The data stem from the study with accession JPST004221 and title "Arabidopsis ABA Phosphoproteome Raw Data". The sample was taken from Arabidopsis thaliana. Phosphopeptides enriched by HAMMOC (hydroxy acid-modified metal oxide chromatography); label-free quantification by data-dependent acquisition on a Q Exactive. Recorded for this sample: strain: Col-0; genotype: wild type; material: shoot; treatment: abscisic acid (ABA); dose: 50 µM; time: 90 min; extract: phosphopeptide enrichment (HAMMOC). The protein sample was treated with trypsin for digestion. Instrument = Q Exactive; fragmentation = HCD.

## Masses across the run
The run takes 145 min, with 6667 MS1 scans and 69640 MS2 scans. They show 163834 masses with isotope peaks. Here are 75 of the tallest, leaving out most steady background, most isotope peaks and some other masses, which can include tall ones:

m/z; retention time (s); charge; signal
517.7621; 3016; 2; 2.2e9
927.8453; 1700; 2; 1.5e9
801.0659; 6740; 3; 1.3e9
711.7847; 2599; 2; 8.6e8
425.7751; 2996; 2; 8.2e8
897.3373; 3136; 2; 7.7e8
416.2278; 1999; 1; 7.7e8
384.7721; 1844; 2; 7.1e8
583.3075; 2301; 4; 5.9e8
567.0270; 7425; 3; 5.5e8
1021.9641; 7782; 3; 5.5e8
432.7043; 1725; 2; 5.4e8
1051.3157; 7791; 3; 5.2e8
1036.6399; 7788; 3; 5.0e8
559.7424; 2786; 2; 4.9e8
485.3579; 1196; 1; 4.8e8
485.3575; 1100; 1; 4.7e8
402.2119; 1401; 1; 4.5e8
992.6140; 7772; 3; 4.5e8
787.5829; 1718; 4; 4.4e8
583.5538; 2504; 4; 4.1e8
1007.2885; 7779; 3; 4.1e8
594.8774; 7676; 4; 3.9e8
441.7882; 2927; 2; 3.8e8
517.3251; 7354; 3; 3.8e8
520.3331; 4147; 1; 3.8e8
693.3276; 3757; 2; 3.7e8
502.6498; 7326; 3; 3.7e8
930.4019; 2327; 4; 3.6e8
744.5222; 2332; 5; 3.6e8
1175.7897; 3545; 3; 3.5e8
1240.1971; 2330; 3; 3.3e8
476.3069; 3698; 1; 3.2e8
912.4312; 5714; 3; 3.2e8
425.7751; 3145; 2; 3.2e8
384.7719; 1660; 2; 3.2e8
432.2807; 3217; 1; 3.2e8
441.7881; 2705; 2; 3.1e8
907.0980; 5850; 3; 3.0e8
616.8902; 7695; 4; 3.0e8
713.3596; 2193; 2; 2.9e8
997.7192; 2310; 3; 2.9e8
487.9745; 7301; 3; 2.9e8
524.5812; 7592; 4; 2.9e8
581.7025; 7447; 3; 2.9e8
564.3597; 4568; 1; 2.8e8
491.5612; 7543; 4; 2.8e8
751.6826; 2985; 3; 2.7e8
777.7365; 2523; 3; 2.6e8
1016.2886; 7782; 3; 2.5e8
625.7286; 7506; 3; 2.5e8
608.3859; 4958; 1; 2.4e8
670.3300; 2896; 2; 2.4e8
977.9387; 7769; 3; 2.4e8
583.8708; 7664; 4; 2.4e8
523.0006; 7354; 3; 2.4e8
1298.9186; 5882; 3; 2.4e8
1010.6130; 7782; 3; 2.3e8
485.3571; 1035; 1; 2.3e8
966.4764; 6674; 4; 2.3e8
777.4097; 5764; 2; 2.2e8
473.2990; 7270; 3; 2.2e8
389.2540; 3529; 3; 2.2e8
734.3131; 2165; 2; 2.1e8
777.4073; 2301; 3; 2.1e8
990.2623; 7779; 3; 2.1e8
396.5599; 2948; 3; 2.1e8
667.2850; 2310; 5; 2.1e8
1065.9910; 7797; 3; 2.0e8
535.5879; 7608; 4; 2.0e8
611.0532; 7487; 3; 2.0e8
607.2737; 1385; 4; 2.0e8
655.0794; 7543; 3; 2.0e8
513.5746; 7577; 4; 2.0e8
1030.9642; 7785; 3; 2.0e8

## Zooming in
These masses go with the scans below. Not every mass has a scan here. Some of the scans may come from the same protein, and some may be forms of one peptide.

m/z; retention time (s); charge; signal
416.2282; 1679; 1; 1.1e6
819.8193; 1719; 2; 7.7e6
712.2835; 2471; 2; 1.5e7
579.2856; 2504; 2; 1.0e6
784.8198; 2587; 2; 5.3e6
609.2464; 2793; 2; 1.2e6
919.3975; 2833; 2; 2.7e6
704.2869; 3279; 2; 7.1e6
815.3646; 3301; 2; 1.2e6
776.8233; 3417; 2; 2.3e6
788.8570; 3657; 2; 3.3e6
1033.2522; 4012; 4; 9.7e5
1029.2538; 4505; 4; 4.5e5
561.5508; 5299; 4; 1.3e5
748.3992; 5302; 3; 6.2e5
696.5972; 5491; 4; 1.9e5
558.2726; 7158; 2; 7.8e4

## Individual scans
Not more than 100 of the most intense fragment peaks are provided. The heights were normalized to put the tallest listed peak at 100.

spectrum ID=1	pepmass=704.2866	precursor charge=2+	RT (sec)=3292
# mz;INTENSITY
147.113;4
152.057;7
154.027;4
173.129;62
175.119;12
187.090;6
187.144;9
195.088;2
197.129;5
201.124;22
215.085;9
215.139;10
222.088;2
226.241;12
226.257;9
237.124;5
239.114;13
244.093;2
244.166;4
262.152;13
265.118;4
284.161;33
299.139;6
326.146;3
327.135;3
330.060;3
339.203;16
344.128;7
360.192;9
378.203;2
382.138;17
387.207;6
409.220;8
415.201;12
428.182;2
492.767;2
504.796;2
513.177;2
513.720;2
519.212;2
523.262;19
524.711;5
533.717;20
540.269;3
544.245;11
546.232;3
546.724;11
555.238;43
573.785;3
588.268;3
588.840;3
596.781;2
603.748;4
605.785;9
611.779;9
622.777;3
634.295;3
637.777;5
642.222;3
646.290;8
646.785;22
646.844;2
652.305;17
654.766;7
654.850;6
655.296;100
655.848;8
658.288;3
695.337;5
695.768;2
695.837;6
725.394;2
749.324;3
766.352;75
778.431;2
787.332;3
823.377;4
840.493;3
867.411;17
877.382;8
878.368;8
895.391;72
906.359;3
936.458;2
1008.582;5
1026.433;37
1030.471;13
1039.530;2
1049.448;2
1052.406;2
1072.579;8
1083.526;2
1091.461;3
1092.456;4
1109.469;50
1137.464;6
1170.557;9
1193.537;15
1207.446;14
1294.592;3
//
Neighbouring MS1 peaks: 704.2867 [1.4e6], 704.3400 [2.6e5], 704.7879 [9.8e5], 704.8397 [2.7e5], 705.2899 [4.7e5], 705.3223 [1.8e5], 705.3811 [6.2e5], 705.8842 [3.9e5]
Possible peptides:
1. SLT[Phospho]MENENFSR: firm
Protein: Protein MODIFIED TRANSPORT TO THE VACUOLE 1 (MTV1, Q9C5H4)
Marked peaks:
precursor-H3PO4^2+: 655.296
y6: 766.352
y7: 895.391
a2: 173.129
y9-H3PO4: 1109.469
y9-H3PO4^2+: 555.238
y8: 1026.433
b3-H3PO4: 284.161
b2: 201.124
y4: 523.262
b3: 382.138
y5: 652.305
y9: 1207.446
y2: 262.152
y1: 175.119
b4-H3PO4: 415.201
b5-H3PO4: 544.245
y10-H3PO4^2+: 611.779
y7-H2O: 877.382
y3: 409.220
y7-NH3: 878.368
b5: 642.222
y6-NH3: 749.324
b7-H3PO4: 787.332
y5-H2O: 634.295
b6-H3PO4: 658.288
int. EN: 244.093
precursor-NH3^2+: 695.768
y8^2+: 513.720
b4: 513.177
Another precursor seems to contribute: LTYYTPEYETK/2 at m/z 704.34, with y1 147.113, b2 215.139, b3 378.203, y4 540.269, y7 867.411, y8 1030.471, y9 1193.537, y10 1294.592

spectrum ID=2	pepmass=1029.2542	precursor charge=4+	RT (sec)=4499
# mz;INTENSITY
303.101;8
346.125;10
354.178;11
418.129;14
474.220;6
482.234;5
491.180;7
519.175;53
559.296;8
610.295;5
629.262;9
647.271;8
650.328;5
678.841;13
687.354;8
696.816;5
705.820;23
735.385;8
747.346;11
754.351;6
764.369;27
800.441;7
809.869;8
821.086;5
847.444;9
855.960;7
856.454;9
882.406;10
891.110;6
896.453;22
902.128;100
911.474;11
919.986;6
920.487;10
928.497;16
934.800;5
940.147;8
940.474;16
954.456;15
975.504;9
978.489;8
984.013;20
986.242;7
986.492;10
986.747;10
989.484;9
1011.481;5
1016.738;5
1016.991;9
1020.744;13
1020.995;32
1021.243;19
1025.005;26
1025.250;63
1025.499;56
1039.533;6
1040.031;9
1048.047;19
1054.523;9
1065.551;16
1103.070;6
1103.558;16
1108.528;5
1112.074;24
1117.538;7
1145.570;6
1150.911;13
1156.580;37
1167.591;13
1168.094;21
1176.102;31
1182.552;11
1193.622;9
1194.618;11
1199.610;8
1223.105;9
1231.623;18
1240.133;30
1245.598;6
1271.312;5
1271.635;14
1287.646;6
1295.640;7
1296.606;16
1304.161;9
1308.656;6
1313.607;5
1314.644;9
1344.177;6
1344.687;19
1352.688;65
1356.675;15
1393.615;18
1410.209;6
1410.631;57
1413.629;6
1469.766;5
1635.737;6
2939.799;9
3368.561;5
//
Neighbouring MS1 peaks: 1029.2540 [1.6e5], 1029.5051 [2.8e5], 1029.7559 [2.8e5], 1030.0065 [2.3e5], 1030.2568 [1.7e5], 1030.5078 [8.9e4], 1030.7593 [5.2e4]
Possible peptides:
1. [Acetyl]-MEDTKPPLGGNNNPQQQQQQQQLLYQHQLQQQQR: firm
Protein: Glutamine-rich protein (At5g17510, Q9LF51)
Marked peaks:
y21^3+: 902.128
y21^2+: 1352.688
precursor-NH3^4+ M+1: 1025.250
b13: 1410.631
precursor-NH3^4+ M+2: 1025.499
b4: 519.175
y29^3+: 1156.580
y18^2+: 1176.102
y19^2+: 1240.133
precursor-NH3^4+: 1025.005
y17^2+: 1112.074
b13^2+: 705.820
y18-NH3^2+ M+1: 1168.094
y15^2+: 984.013
y21-NH3^2+ M+1: 1344.687
y16^2+: 1048.047
y19-NH3^2+: 1231.623
b13-NH3: 1393.615
y22^3+ M+1: 940.474
y17-NH3^2+: 1103.558
y7: 928.497
y8: 1065.551
b8: 954.456
y10: 1356.675
b3: 418.129
y10^2+: 678.841
y18-NH3^2+: 1167.591
b11: 1182.552
y7-NH3: 911.474
int. PQQ: 354.178
y9 M+1: 1194.618
int. EDT: 346.125
b16^2+: 882.406
y14^2+ M+1: 920.487
y15-NH3^2+: 975.504
b5-H2O: 629.262
y16-NH3^2+ M+1: 1040.031
y13-NH3^2+: 847.444
y9: 1193.622
y20^2+: 1304.161
y5: 687.354
y4: 559.296
y22^3+: 940.147
b5: 647.271
b2: 303.101
b15-NH3^2+: 809.869
y11^2+: 735.385
a4: 491.180
y20-NH3^2+: 1295.640
y6: 800.441
y13^2+: 855.960
y14^2+: 919.986
y21-NH3^2+: 1344.177
y16-NH3^2+: 1039.533
b15: 1635.737
b14^2+: 754.351
int. EDTK: 474.220
y11: 1469.766
int. PQQQ: 482.234
int. PQQQQ: 610.295
y32^3+: 1271.312
b13-H2O^2+: 696.816
b9: 1011.481

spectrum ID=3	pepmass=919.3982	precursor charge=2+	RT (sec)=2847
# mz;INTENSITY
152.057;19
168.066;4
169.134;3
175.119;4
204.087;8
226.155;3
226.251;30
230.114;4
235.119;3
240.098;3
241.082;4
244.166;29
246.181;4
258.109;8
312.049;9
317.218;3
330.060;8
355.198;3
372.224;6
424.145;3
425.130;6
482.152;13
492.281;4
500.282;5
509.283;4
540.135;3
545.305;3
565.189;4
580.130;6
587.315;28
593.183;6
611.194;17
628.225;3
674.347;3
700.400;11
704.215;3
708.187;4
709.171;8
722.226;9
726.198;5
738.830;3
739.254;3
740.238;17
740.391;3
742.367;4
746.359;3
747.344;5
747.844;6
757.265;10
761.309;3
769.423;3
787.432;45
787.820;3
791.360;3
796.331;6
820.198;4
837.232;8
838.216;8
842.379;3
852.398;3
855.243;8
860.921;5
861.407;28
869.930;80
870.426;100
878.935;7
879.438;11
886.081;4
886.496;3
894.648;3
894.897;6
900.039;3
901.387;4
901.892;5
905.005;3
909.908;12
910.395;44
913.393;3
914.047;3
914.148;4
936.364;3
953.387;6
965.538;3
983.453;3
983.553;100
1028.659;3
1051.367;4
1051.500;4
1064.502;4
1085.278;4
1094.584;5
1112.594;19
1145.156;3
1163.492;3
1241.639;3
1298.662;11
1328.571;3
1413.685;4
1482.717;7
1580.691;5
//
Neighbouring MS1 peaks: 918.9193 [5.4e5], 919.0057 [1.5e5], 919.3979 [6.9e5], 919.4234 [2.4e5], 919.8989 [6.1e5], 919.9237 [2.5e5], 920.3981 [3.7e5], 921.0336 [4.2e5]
Possible peptides:
1. QES[Phospho]DGEEPVSLSQQPK: firm
Protein: hypothetical protein (AT9943_LOCUS5642, A0A7G2E9A5)
Marked peaks:
y9: 983.553
y7: 787.432
precursor-H2O^2+: 910.395
y2: 244.166
y5: 587.315
y10: 1112.594
y6: 700.400
y12: 1298.662
b7-H3PO4: 757.265
b7-H2O: 837.232
b2: 258.109
b7: 855.243
b6-NH3: 709.171
b7-NH3: 838.216
y14-H3PO4: 1482.717
b9-H3PO4: 953.387
y3: 372.224
b5-NH3: 580.130
b6: 726.198
y4: 500.282
y10-H2O: 1094.584
y14: 1580.691
b2-NH3: 241.082
y13: 1413.685
b6-H2O: 708.187
a2: 230.114
y9^2+: 492.281
b9: 1051.367
y3-NH3: 355.198
y2-H2O: 226.155
b4: 540.135
y8: 886.496
y11: 1241.639
b6-H3PO4: 628.225
y9-H2O: 965.538
b2-H2O: 240.098
y7-H2O: 769.423

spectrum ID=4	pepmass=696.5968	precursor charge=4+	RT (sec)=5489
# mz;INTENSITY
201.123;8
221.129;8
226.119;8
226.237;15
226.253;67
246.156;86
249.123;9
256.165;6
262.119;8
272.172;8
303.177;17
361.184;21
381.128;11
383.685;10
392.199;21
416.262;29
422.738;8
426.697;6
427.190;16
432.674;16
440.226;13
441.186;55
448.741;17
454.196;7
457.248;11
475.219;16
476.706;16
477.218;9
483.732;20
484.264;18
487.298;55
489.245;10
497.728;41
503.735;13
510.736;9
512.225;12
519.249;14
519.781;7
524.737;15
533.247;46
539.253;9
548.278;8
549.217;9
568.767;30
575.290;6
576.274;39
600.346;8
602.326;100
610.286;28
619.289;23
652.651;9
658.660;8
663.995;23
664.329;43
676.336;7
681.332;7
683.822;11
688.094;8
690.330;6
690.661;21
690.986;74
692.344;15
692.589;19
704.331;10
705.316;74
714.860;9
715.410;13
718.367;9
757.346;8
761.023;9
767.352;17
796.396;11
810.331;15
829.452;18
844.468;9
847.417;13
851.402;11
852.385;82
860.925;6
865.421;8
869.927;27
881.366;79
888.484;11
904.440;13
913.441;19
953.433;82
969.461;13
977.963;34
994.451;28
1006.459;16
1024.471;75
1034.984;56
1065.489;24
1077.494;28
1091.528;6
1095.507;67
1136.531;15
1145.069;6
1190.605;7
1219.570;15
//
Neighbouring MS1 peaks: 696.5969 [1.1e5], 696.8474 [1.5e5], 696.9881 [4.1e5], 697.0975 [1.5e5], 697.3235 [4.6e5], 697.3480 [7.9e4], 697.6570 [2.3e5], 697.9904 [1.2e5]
Possible peptides:
1. KKEDENFSIVHTYFSENLDAIQR: firm
Protein: Protein MODIFIED TRANSPORT TO THE VACUOLE 1 (MTV1, Q9C5H4)
Marked peaks:
y5: 602.326
b17^2+: 1034.984
y4: 487.298
b16^2+: 977.963
y3: 416.262
b14^2+: 869.927
b15^2+: 913.441
precursor-NH3^4+ M+1: 692.589
y7: 829.452
y2: 303.177
precursor-NH3^4+: 692.344
b15-H2O^2+: 904.440
y6: 715.410
b13^2+: 796.396
b12^2+: 714.860
b10: 1190.605
b17^3+: 690.330
b14-H2O^2+: 860.925
b9: 1091.528

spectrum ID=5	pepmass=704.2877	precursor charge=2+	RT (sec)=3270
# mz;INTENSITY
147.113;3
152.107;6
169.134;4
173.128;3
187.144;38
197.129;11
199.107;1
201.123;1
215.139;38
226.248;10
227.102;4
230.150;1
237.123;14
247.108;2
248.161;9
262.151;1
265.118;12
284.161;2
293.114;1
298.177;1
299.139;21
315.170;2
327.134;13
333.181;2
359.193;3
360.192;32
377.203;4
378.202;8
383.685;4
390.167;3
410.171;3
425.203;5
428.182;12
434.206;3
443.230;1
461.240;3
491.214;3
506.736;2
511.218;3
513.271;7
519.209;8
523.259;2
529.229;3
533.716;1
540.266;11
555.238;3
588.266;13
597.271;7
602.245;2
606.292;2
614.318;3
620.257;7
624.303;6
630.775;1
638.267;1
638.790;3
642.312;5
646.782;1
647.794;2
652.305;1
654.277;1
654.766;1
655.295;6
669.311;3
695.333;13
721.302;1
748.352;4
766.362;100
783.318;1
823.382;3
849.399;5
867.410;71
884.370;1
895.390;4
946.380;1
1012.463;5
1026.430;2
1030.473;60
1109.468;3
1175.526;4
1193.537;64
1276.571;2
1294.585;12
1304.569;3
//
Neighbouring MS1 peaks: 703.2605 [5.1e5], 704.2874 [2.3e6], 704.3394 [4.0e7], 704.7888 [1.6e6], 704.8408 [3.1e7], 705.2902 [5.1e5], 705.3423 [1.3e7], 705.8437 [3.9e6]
The same precursor as scan 1 and at about the same time. The peaks in common include that scan's b2, y2, y4, y5, y7 and y8.
Possible peptides:
1. SLT[Phospho]MENENFSR: firm
Protein: Protein MODIFIED TRANSPORT TO THE VACUOLE 1 (MTV1, Q9C5H4)
Marked peaks:
precursor-H3PO4^2+: 655.295
y7: 895.390
a2: 173.128
y9-H3PO4^2+: 555.238
y9-H3PO4: 1109.468
y8: 1026.430
y4: 523.259
b3-H3PO4: 284.161
b2: 201.123
y2: 262.151
y5: 652.305
Another precursor seems to contribute: LTYYTPEYETK/2 at m/z 704.34, with y1 147.113, b2 215.139, y2 248.161, y3 377.203, b3 378.202, y4 540.266, b5 642.312, y5 669.311, y6 766.362, y7 867.410, y8 1030.473, y9 1193.537, y10 1294.585

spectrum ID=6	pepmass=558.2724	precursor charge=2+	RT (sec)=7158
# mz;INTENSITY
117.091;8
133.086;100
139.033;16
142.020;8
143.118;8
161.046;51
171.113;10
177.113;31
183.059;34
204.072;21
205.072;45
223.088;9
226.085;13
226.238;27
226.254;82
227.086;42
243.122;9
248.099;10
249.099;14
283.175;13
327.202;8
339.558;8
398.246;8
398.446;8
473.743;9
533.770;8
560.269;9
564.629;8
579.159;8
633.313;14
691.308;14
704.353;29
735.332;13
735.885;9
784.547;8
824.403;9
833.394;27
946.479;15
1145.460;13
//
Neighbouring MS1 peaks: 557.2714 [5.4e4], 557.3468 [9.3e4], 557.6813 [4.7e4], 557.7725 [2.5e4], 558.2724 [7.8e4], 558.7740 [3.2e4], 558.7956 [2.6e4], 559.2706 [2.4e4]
Possible peptides: no confident match

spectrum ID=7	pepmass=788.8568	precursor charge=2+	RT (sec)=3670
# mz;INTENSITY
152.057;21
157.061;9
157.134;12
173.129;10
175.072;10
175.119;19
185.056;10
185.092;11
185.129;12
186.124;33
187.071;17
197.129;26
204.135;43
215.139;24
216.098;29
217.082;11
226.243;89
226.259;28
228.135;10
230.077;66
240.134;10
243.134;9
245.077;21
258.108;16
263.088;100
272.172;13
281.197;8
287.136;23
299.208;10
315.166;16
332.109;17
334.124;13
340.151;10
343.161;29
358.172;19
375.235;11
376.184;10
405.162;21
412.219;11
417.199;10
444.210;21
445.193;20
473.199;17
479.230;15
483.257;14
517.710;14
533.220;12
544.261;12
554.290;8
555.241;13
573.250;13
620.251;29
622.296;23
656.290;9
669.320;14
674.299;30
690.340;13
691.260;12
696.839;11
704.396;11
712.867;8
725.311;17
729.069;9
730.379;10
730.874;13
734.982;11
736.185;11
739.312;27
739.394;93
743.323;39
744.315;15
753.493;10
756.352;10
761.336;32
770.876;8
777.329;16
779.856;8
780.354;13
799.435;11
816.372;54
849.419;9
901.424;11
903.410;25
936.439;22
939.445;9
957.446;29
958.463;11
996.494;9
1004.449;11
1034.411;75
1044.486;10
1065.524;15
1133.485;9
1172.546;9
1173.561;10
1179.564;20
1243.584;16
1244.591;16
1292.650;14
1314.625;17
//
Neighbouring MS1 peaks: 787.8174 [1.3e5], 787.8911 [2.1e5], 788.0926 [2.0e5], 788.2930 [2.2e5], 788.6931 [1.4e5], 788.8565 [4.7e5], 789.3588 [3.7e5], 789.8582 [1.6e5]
Possible peptides:
1. N[Deamidated]NITETSPVSQAADE: fair
2. NN[Deamidated]ITETSPVSQAADE: speculative
Protein: MICOS complex subunit Mic10 (At1g72170, A0A178W4U8)
Marked peaks for the leading candidate:
y2: 263.088
b2: 230.077
y8: 816.372
b7-H2O: 743.323
b7: 761.336
b6: 674.299
y6: 620.251
b3: 343.161
b9: 957.446
y9: 903.410
int. SQA: 287.136
y2-H2O: 245.077
b4: 444.210
y4: 405.162
int. SQAA: 358.172
b13: 1314.625
b12 M+1: 1244.591
b12: 1243.584
int. AAD: 258.108
a3: 315.166
b7-NH3: 744.315
int. PVSQA: 483.257
y3: 334.124
precursor-H2O^2+ M+1: 780.354
b5: 573.250
b5-H2O: 555.241
y5: 533.220
y10: 1004.449
int. PVSQ: 412.219
b10: 1044.486
y11: 1133.485
b6-H2O: 656.290
b9-H2O: 939.445
b11: 1172.546
precursor-H2O^2+: 779.856
int. PVSQAA: 554.290

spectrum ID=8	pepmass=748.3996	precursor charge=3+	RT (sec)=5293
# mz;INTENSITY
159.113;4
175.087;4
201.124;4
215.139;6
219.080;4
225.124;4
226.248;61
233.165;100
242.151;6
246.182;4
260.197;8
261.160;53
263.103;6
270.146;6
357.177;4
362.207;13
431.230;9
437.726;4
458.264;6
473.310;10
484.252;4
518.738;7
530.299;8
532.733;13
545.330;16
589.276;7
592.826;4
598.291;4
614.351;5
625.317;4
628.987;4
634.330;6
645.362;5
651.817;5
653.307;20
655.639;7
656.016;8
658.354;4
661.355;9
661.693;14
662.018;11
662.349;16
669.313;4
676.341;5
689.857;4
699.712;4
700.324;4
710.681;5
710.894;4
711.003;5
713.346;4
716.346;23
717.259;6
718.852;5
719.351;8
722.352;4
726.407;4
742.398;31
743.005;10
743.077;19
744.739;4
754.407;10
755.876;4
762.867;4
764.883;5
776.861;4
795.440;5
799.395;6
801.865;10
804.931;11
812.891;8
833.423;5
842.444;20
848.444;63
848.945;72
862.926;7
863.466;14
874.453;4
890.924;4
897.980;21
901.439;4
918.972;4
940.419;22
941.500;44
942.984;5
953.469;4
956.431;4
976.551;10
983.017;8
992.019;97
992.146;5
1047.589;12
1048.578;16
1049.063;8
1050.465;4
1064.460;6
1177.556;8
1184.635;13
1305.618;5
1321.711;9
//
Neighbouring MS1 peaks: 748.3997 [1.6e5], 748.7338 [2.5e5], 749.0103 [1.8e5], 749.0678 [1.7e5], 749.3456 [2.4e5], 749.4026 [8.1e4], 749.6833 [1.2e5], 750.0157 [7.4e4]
Possible peptides:
1. FLTSVSTSVHHALFAGDNVIK: firm
Protein: Exportin-2 (CAS, Q9ZPY7)
Marked peaks:
a2: 233.165
y19^2+: 992.019
y16^2+ M+1: 848.945
y16^2+: 848.444
b2: 261.160
y18^2+: 941.500
precursor-H2O^3+: 742.398
y17^2+: 897.980
y20^2+: 1048.578
y8: 863.466
y11: 1184.635
b3: 362.207
y10: 1047.589
y15^2+: 804.931
y4: 473.310
y9: 976.551
y14^2+: 754.407
b4-H2O: 431.230
y12^2+: 661.355
y12: 1321.711
b5-H2O: 530.299
y19-H2O^2+: 983.017
y2: 260.197
int. LT: 215.139
b12^2+: 634.330
b18^2+: 942.984
y6: 645.362
b12-H2O^2+: 625.317
y13^2+: 710.894
y11^2+: 592.826

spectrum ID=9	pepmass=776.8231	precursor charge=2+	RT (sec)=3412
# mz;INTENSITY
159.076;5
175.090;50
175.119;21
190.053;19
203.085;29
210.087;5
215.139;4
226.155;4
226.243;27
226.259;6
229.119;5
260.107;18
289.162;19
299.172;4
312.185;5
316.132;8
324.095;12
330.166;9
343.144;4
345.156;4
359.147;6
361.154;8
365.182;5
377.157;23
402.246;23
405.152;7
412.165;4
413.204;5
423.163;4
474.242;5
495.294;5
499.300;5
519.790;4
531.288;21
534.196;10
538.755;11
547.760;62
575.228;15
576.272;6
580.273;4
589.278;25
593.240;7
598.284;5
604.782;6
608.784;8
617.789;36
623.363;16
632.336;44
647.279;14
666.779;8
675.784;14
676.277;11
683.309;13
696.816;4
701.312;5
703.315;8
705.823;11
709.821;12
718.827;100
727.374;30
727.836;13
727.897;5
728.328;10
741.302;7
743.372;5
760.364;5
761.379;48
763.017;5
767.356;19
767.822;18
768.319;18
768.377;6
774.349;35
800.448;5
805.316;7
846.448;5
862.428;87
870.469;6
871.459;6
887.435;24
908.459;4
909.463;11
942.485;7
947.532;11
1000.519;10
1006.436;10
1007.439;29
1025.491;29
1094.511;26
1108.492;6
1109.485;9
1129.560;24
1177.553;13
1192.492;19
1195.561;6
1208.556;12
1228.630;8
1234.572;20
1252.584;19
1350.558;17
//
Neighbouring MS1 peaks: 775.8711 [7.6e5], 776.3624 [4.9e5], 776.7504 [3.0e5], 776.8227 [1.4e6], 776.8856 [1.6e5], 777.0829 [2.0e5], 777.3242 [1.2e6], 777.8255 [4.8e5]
Possible peptides:
1. AMGTS[Phospho]YTETELNR: firm
Protein: Probable calcium-binding protein CML27 (CML27, Q9LE22)
Marked peaks:
y7: 862.428
y9-H3PO4^2+: 547.760
a2: 175.090
y6: 761.379
y5: 632.336
y8: 1025.491
b2: 203.085
y9-H3PO4: 1094.511
y3: 402.246
y1: 175.119
y4: 531.288
y11-H3PO4: 1252.584
y2: 289.162
y9: 1192.492
precursor-H2O^2+ M+1: 768.319
b3: 260.107
precursor-H2O^2+: 767.822
y11: 1350.558
y11^2+: 675.784
y10^2+: 647.279
precursor-H3PO4^2+: 727.836
y11-H2O^2+: 666.779
b4: 361.154
y12^2+: 741.302
b6-H3PO4: 593.240
y10-H3PO4: 1195.561
y10-H3PO4^2+: 598.284
int. GT: 159.076
y6-H2O: 743.372
b4-H2O: 343.144

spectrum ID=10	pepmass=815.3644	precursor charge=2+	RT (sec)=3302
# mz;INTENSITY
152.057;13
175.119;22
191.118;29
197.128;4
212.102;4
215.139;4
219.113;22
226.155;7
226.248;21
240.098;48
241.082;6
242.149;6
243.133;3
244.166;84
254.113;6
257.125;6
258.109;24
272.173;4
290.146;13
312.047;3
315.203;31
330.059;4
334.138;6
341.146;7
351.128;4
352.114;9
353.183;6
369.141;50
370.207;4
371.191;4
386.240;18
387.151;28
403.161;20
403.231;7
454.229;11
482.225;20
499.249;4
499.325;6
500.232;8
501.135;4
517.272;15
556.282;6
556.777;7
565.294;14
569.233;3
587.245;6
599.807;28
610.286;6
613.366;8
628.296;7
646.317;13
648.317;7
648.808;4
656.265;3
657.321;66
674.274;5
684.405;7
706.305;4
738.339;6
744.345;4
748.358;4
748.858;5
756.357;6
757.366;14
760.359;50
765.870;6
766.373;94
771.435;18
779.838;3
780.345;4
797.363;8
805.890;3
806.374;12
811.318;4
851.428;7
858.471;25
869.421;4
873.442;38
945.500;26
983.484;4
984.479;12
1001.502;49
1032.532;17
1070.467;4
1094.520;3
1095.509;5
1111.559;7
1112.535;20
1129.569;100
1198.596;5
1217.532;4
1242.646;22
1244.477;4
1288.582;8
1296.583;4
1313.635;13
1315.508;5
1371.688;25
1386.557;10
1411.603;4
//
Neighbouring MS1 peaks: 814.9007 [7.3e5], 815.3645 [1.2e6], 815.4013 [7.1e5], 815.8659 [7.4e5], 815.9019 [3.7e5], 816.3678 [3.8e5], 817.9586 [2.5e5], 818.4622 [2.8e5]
Possible peptides:
1. AFDS[Phospho]PSSSSANLAAPK: firm
Protein: MICOS complex subunit Mic10 (At1g72170, A0A178W4U8)
Marked peaks:
y12: 1129.569
precursor-H3PO4^2+: 766.373
y2: 244.166
y14-H3PO4^2+: 657.321
y3: 315.203
a2: 191.118
y13-H3PO4^2+: 599.807
y10: 945.500
y9: 858.471
b2: 219.113
b4-H3PO4: 403.161
y8: 771.435
y4: 386.240
y11: 1032.532
y12^2+: 565.294
y14-H3PO4: 1313.635
b14: 1386.557
b14-H3PO4: 1288.582
y6: 613.366
y2-H2O: 226.155
y12-NH3^2+: 556.777
y7: 684.405
y12-H2O: 1111.559
y5: 499.325
b6-H3PO4: 587.245
y12-H2O^2+: 556.282
b3: 334.138
b7-H3PO4: 674.274
y13-H3PO4: 1198.596
b13: 1315.508
b13-H3PO4: 1217.532
y13: 1296.583
b12: 1244.477
y15^2+ M+1: 780.345
y14: 1411.603
y14^2+: 706.305
b4: 501.135
int. ANLA: 370.207
y15^2+: 779.838

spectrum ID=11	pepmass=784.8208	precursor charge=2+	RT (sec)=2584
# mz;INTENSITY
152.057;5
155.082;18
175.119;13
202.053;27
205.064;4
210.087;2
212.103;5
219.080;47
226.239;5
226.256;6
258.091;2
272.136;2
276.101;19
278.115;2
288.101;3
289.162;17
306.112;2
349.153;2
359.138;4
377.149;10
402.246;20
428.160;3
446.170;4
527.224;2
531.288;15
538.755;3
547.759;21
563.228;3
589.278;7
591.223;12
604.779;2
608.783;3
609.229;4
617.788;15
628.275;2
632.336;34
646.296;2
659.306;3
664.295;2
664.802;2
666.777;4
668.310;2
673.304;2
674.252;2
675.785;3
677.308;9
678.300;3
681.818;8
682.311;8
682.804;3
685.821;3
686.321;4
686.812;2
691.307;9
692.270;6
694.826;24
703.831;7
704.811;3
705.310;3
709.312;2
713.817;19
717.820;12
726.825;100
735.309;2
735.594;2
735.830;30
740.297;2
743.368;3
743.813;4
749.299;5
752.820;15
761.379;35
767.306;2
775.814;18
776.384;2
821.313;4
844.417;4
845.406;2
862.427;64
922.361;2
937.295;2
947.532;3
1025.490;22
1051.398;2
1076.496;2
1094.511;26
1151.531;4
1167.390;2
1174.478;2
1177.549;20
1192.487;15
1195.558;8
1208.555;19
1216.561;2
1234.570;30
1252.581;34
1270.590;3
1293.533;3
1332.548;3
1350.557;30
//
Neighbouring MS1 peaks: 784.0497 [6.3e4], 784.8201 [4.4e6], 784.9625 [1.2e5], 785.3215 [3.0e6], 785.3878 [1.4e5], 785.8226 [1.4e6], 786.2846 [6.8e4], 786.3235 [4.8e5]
Relative to scan 9, the neutral mass is about 16.00 Da heavier. The peaks in common include that scan's y4, y5, y6, y7, y8, y9, y11 and y11^2+. Moved by the same mass, divided by the ion's charge: that scan's b2 to 219.080, b3 to 276.101, b4 to 377.149, y12^2+ to 749.299.
Possible peptides:
1. AM[Oxidation]GTS[Phospho]YTETELNR: firm
Protein: Probable calcium-binding protein CML27 (CML27, Q9LE22)
Marked peaks:
y7: 862.427
b2: 219.080
y6: 761.379
y11-H3PO4: 1252.581
y5: 632.336
y11: 1350.557
precursor-H3PO4^2+: 735.830
y9-H3PO4: 1094.511
y8: 1025.490
y9-H3PO4^2+: 547.759
y3: 402.246
b3: 276.101
b2-CH4SO: 155.082
precursor-H2O^2+: 775.814
y2: 289.162
y4: 531.288
precursor-CH4SO^2+: 752.820
y9: 1192.487
y1: 175.119
b4: 377.149
y10-H3PO4: 1195.558
b3-CH4SO: 212.103
y12^2+: 749.299
int. M[Oxidation]G: 205.064
b6-H3PO4: 609.229
y11-H2O^2+: 666.777
b5-H3PO4: 446.170
y7-H2O: 844.417
b4-H2O: 359.138
y11-H2O: 1332.548
y11^2+: 675.785
int. M[Oxidation]GT-H2O: 288.101
y6-H2O: 743.368
y10: 1293.533
b8: 937.295
int. M[Oxidation]GT: 306.112
y2-NH3: 272.136
b10: 1167.390
a4: 349.153
b3-H2O: 258.091
y9-H2O: 1174.478
y7-NH3: 845.406
y12-H2O^2+: 740.297

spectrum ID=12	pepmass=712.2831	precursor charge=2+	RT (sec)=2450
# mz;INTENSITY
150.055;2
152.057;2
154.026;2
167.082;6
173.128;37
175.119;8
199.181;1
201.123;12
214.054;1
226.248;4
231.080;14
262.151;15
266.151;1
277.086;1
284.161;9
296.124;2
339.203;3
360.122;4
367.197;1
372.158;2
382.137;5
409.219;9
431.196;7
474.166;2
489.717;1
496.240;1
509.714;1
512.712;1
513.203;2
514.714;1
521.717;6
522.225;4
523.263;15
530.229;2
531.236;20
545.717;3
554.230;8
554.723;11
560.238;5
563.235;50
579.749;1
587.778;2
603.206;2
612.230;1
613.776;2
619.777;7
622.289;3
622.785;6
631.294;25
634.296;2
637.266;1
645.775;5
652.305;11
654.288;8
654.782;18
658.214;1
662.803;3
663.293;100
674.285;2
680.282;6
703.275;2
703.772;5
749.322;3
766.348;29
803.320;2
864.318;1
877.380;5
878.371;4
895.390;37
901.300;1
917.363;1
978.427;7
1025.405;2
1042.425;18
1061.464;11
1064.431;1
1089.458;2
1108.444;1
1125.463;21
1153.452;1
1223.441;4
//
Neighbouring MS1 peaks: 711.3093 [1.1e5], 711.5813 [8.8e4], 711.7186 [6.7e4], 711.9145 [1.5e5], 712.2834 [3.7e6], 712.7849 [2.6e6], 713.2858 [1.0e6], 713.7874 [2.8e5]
Compared with scan 5, this peptide measures about 15.99 Da heavier. Recurring here: scan 5's b2, y2, y4, y5 and y7. Shifted by that mass: scan 5's y8 to 1042.425.
Possible peptides:
1. SLT[Phospho]M[Oxidation]ENENFSR: firm
Protein: Protein MODIFIED TRANSPORT TO THE VACUOLE 1 (MTV1, Q9C5H4)
Marked peaks:
precursor-H3PO4^2+: 663.293
y9-H3PO4^2+: 563.235
y7: 895.390
a2: 173.128
y6: 766.348
y9-H3PO4: 1125.463
y8: 1042.425
y4: 523.263
y2: 262.151
b2: 201.123
y5: 652.305
y3: 409.219
b3-H3PO4: 284.161
y1: 175.119
y8-CH4SO: 978.427
b4-H3PO4: 431.196
y10-H3PO4^2+: 619.777
precursor-CH4SO^2+: 680.282
y8^2+: 521.717
b5-H3PO4: 560.238
y7-H2O: 877.380
precursor-NH3^2+: 703.772
b3: 382.137
y7-NH3: 878.371
y9: 1223.441
y6-NH3: 749.322
y5-H2O: 634.296
b7-H3PO4: 803.320
precursor-H2O^2+: 703.275
y8-NH3: 1025.405
y8-NH3^2+: 513.203
b6-H3PO4: 674.285
y8-H2O^2+: 512.712
b8-H3PO4: 917.363
b5: 658.214
y8-CH4SO^2+: 489.717
b9-H3PO4: 1064.431
int. M[Oxidation]E: 277.086
b7: 901.300

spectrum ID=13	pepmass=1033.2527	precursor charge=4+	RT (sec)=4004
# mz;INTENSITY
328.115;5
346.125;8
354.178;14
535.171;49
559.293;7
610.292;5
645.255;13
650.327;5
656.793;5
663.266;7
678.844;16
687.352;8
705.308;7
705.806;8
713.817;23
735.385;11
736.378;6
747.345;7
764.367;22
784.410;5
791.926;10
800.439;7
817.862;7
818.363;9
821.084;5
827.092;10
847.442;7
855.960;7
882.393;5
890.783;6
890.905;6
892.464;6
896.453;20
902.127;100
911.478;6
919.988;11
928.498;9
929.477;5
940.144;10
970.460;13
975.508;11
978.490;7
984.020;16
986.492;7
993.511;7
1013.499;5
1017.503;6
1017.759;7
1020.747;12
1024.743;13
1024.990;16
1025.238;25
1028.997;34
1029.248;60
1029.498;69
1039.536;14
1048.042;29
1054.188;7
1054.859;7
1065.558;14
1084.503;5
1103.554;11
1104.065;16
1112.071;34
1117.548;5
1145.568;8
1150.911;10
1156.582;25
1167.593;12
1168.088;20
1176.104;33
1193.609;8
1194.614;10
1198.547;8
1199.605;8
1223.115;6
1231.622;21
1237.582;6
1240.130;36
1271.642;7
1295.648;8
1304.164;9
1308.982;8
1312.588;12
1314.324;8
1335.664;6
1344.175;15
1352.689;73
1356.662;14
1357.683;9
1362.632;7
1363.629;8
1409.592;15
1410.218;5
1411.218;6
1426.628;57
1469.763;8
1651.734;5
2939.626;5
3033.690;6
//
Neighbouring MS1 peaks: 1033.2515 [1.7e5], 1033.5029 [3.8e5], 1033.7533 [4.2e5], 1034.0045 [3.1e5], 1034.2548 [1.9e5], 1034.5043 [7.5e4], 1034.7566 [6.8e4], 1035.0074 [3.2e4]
Against scan 2, this peptide measures about 15.99 Da heavier. Recurring here: that scan's y17^2+, y18^2+, y19^2+, y20^2+, y21^2+, y21^3+, y22^3+ and y29^3+. Shifted by that mass: that scan's b4 to 535.171, b5 to 663.266, b8 to 970.460, b11 to 1198.547, b13 to 1426.628.
Possible peptides:
1. [Acetyl]-M[Oxidation]EDTKPPLGGNNNPQQQQQQQQLLYQHQLQQQQR: firm
Protein: Glutamine-rich protein (At5g17510, Q9LF51)
Marked peaks:
y21^3+: 902.127
y21^2+: 1352.689
precursor-NH3^4+ M+2: 1029.498
precursor-NH3^4+ M+1: 1029.248
b13: 1426.628
b4: 535.171
y19^2+: 1240.130
precursor-NH3^4+: 1028.997
y17^2+: 1112.071
y18^2+: 1176.104
y16^2+: 1048.042
y29^3+: 1156.582
b13^2+: 713.817
y19-NH3^2+: 1231.622
y18-NH3^2+ M+1: 1168.088
y15^2+: 984.020
y17-NH3^2+ M+1: 1104.065
y10^2+: 678.844
b13-NH3: 1409.592
y21-NH3^2+: 1344.175
y16-NH3^2+: 1039.536
int. PQQ: 354.178
y8: 1065.558
b5-H2O: 645.255
b8: 970.460
b12: 1312.588
y18-NH3^2+: 1167.593
y14^2+: 919.988
y11^2+: 735.385
y17-NH3^2+: 1103.554
y15-NH3^2+: 975.508
y12^2+: 791.926
y22^3+: 940.144
y19^3+: 827.092
y9 M+1: 1194.614
y20^2+: 1304.164
y7: 928.498
b15-NH3^2+ M+1: 818.363
y11: 1469.763
y5: 687.352
b11: 1198.547
b13-NH3^2+ M+1: 705.806
y33^3+: 1314.324
int. EDT: 346.125
y9: 1193.609
y20-NH3^2+: 1295.648
b13-CH4SO M+1: 1363.629
y6: 800.439
y4: 559.293
b5: 663.266
b13-NH3^2+: 705.308
y13-NH3^2+: 847.442
b15-NH3^2+: 817.862
y13^2+: 855.960
y26^3+: 1054.188
b13-CH4SO: 1362.632
y7-NH3: 911.478
int. PQQQQ: 610.292
y18^3+: 784.410
b10: 1084.503
int. EDT-H2O: 328.115
b12^2+: 656.793
b15: 1651.734

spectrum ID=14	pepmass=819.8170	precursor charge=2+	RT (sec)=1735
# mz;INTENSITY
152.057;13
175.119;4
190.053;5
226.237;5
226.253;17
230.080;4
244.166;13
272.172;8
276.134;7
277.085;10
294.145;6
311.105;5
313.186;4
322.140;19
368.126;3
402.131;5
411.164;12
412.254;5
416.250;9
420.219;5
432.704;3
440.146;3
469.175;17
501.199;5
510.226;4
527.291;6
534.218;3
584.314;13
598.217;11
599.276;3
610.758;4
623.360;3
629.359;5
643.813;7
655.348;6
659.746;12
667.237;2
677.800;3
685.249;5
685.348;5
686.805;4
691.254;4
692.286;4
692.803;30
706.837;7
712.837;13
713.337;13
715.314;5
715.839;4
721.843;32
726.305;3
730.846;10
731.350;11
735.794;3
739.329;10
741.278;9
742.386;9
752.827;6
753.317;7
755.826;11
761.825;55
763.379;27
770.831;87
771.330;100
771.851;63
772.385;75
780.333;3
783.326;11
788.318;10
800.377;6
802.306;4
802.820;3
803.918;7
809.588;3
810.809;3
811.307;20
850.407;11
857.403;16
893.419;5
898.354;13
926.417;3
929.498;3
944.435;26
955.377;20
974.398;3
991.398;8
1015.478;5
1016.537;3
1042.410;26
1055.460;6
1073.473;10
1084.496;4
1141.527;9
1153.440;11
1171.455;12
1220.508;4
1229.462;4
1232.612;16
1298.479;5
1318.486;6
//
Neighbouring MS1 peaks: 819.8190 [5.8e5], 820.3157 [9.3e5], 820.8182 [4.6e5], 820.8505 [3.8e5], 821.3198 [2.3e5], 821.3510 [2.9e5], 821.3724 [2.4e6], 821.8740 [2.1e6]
Possible peptides:
1. TGYM[Oxidation]ESGNGSEVS[Phospho]PK: good
Protein: WPP domain-interacting tail-anchored protein 1 (WIT1, Q8L7E5)
Marked peaks:
precursor-H3PO4^2+ M+1: 771.330
precursor-H3PO4^2+: 770.831
precursor-NH3^2+: 811.307
b3: 322.140
b4: 469.175
y2: 244.166
y3: 411.164
y7: 783.326
y11-NH3: 1153.440
b5: 598.217
a3: 294.145
y7-H3PO4: 685.348
y4-H3PO4: 412.254
b6: 685.249
y3-H3PO4: 313.186
precursor-H2O^2+: 810.809
b5-CH4SO: 534.218
int. GYM[Oxidation]: 368.126
y6: 726.305
int. YM[Oxidation]E: 440.146
b6-H2O: 667.237

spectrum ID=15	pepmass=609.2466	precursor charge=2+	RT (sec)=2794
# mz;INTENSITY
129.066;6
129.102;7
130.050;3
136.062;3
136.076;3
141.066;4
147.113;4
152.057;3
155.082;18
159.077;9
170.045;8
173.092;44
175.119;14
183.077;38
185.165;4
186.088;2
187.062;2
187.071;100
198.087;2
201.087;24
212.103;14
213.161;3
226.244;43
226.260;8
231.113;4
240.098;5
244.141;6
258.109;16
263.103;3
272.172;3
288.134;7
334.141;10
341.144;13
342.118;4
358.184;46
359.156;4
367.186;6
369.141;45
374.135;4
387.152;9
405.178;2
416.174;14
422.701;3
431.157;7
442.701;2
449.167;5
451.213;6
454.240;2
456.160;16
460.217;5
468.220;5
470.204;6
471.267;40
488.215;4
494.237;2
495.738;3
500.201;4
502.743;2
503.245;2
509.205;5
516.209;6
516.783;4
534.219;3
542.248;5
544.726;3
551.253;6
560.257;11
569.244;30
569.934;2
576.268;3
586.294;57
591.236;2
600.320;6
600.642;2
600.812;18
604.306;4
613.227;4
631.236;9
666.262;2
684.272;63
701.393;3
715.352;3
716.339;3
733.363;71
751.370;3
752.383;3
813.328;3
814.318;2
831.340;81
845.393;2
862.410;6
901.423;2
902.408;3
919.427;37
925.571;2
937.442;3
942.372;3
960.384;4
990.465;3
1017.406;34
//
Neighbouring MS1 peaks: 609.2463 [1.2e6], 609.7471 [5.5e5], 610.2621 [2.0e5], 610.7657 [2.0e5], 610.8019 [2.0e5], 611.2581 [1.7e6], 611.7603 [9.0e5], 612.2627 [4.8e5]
Possible peptides:
1. EAGEFDLNS[Phospho]R: firm
Protein: Glutamine-rich protein (At5g17510, Q9LF51)
Marked peaks:
int. GE: 187.071
y6: 831.340
y6-H3PO4: 733.363
y5: 684.272
y5-H3PO4: 586.294
y3-H3PO4: 358.184
b4-H2O: 369.141
a2: 173.092
y4-H3PO4: 471.267
b2-H2O: 183.077
y8-H3PO4: 919.427
y8: 1017.406
y4: 569.244
b2: 201.087
y3: 456.160
b3: 258.109
y1: 175.119
y6^2+: 416.174
precursor-H3PO4^2+: 560.257
int. GEF: 334.141
b4: 387.152
b6-H2O: 631.236
int. GE-CO: 159.077
y6-H3PO4^2+: 367.186
b5-H2O: 516.209
y7-H3PO4: 862.410
y2-H3PO4: 244.141
int. AG: 129.066
y8^2+: 509.205
b3-H2O: 240.098
int. GEFD: 449.167
y8-H3PO4^2+: 460.217
y8-H2O^2+: 500.201
y2: 342.118
a4: 359.156
y7: 960.384
y9^2+: 544.726
b5: 534.219
int. FD: 263.103
y6-H2O: 813.328
y9-H3PO4: 990.465
y7-H2O: 942.372
y9-H3PO4^2+: 495.738
y5-H2O: 666.262
y6-NH3: 814.318
int. AGEF: 405.178

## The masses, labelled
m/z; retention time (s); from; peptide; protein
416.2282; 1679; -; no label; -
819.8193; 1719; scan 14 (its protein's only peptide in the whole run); TGYM[Oxidation]ESGNGSEVS[Phospho]PK; WIT1 (rests on one peptide)
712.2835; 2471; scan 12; SLT[Phospho]M[Oxidation]ENENFSR; MTV1
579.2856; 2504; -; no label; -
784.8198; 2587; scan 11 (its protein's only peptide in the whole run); AM[Oxidation]GTS[Phospho]YTETELNR; CML27 (rests on one peptide)
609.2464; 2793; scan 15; EAGEFDLNS[Phospho]R; Glutamine-rich protein (Q9LF51)
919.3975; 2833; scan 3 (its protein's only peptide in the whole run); QES[Phospho]DGEEPVSLSQQPK; hypothetical protein (A0A7G2E9A5) (rests on one peptide)
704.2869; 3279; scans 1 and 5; SLT[Phospho]MENENFSR; MTV1
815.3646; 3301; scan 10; AFDS[Phospho]PSSSSANLAAPK; MICOS complex subunit Mic10 (A0A178W4U8)
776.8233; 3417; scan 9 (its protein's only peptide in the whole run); AMGTS[Phospho]YTETELNR; CML27 (rests on one peptide)
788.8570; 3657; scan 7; N[Deamidated]NITETSPVSQAADE (site uncertain); MICOS complex subunit Mic10 (A0A178W4U8)
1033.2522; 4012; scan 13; [Acetyl]-M[Oxidation]EDTKPPLGGNNNPQQQQQQQQLLYQHQLQQQQR; Glutamine-rich protein (Q9LF51)
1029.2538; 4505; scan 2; [Acetyl]-MEDTKPPLGGNNNPQQQQQQQQLLYQHQLQQQQR; Glutamine-rich protein (Q9LF51)
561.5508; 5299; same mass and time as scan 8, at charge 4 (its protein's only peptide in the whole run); FLTSVSTSVHHALFAGDNVIK; CAS (rests on one peptide)
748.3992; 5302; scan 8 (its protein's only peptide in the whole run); FLTSVSTSVHHALFAGDNVIK; CAS (rests on one peptide)
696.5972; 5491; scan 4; KKEDENFSIVHTYFSENLDAIQR; MTV1
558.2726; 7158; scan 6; no label; -

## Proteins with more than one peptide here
- Scans 1, 4, 5 and 12: 2 peptides of Protein MODIFIED TRANSPORT TO THE VACUOLE 1 (MTV1, Q9C5H4). These scans cover residues 209-219 and 330-352 of its 690 residues.
- Scans 2, 13 and 15: 2 peptides of Glutamine-rich protein (At5g17510, Q9LF51). These scans cover residues 1-34 and 360-369 of its 369 residues.
- Scans 7 and 10: 2 peptides of MICOS complex subunit Mic10 (At1g72170, A0A178W4U8). These scans cover residues 72-102 of its 102 residues.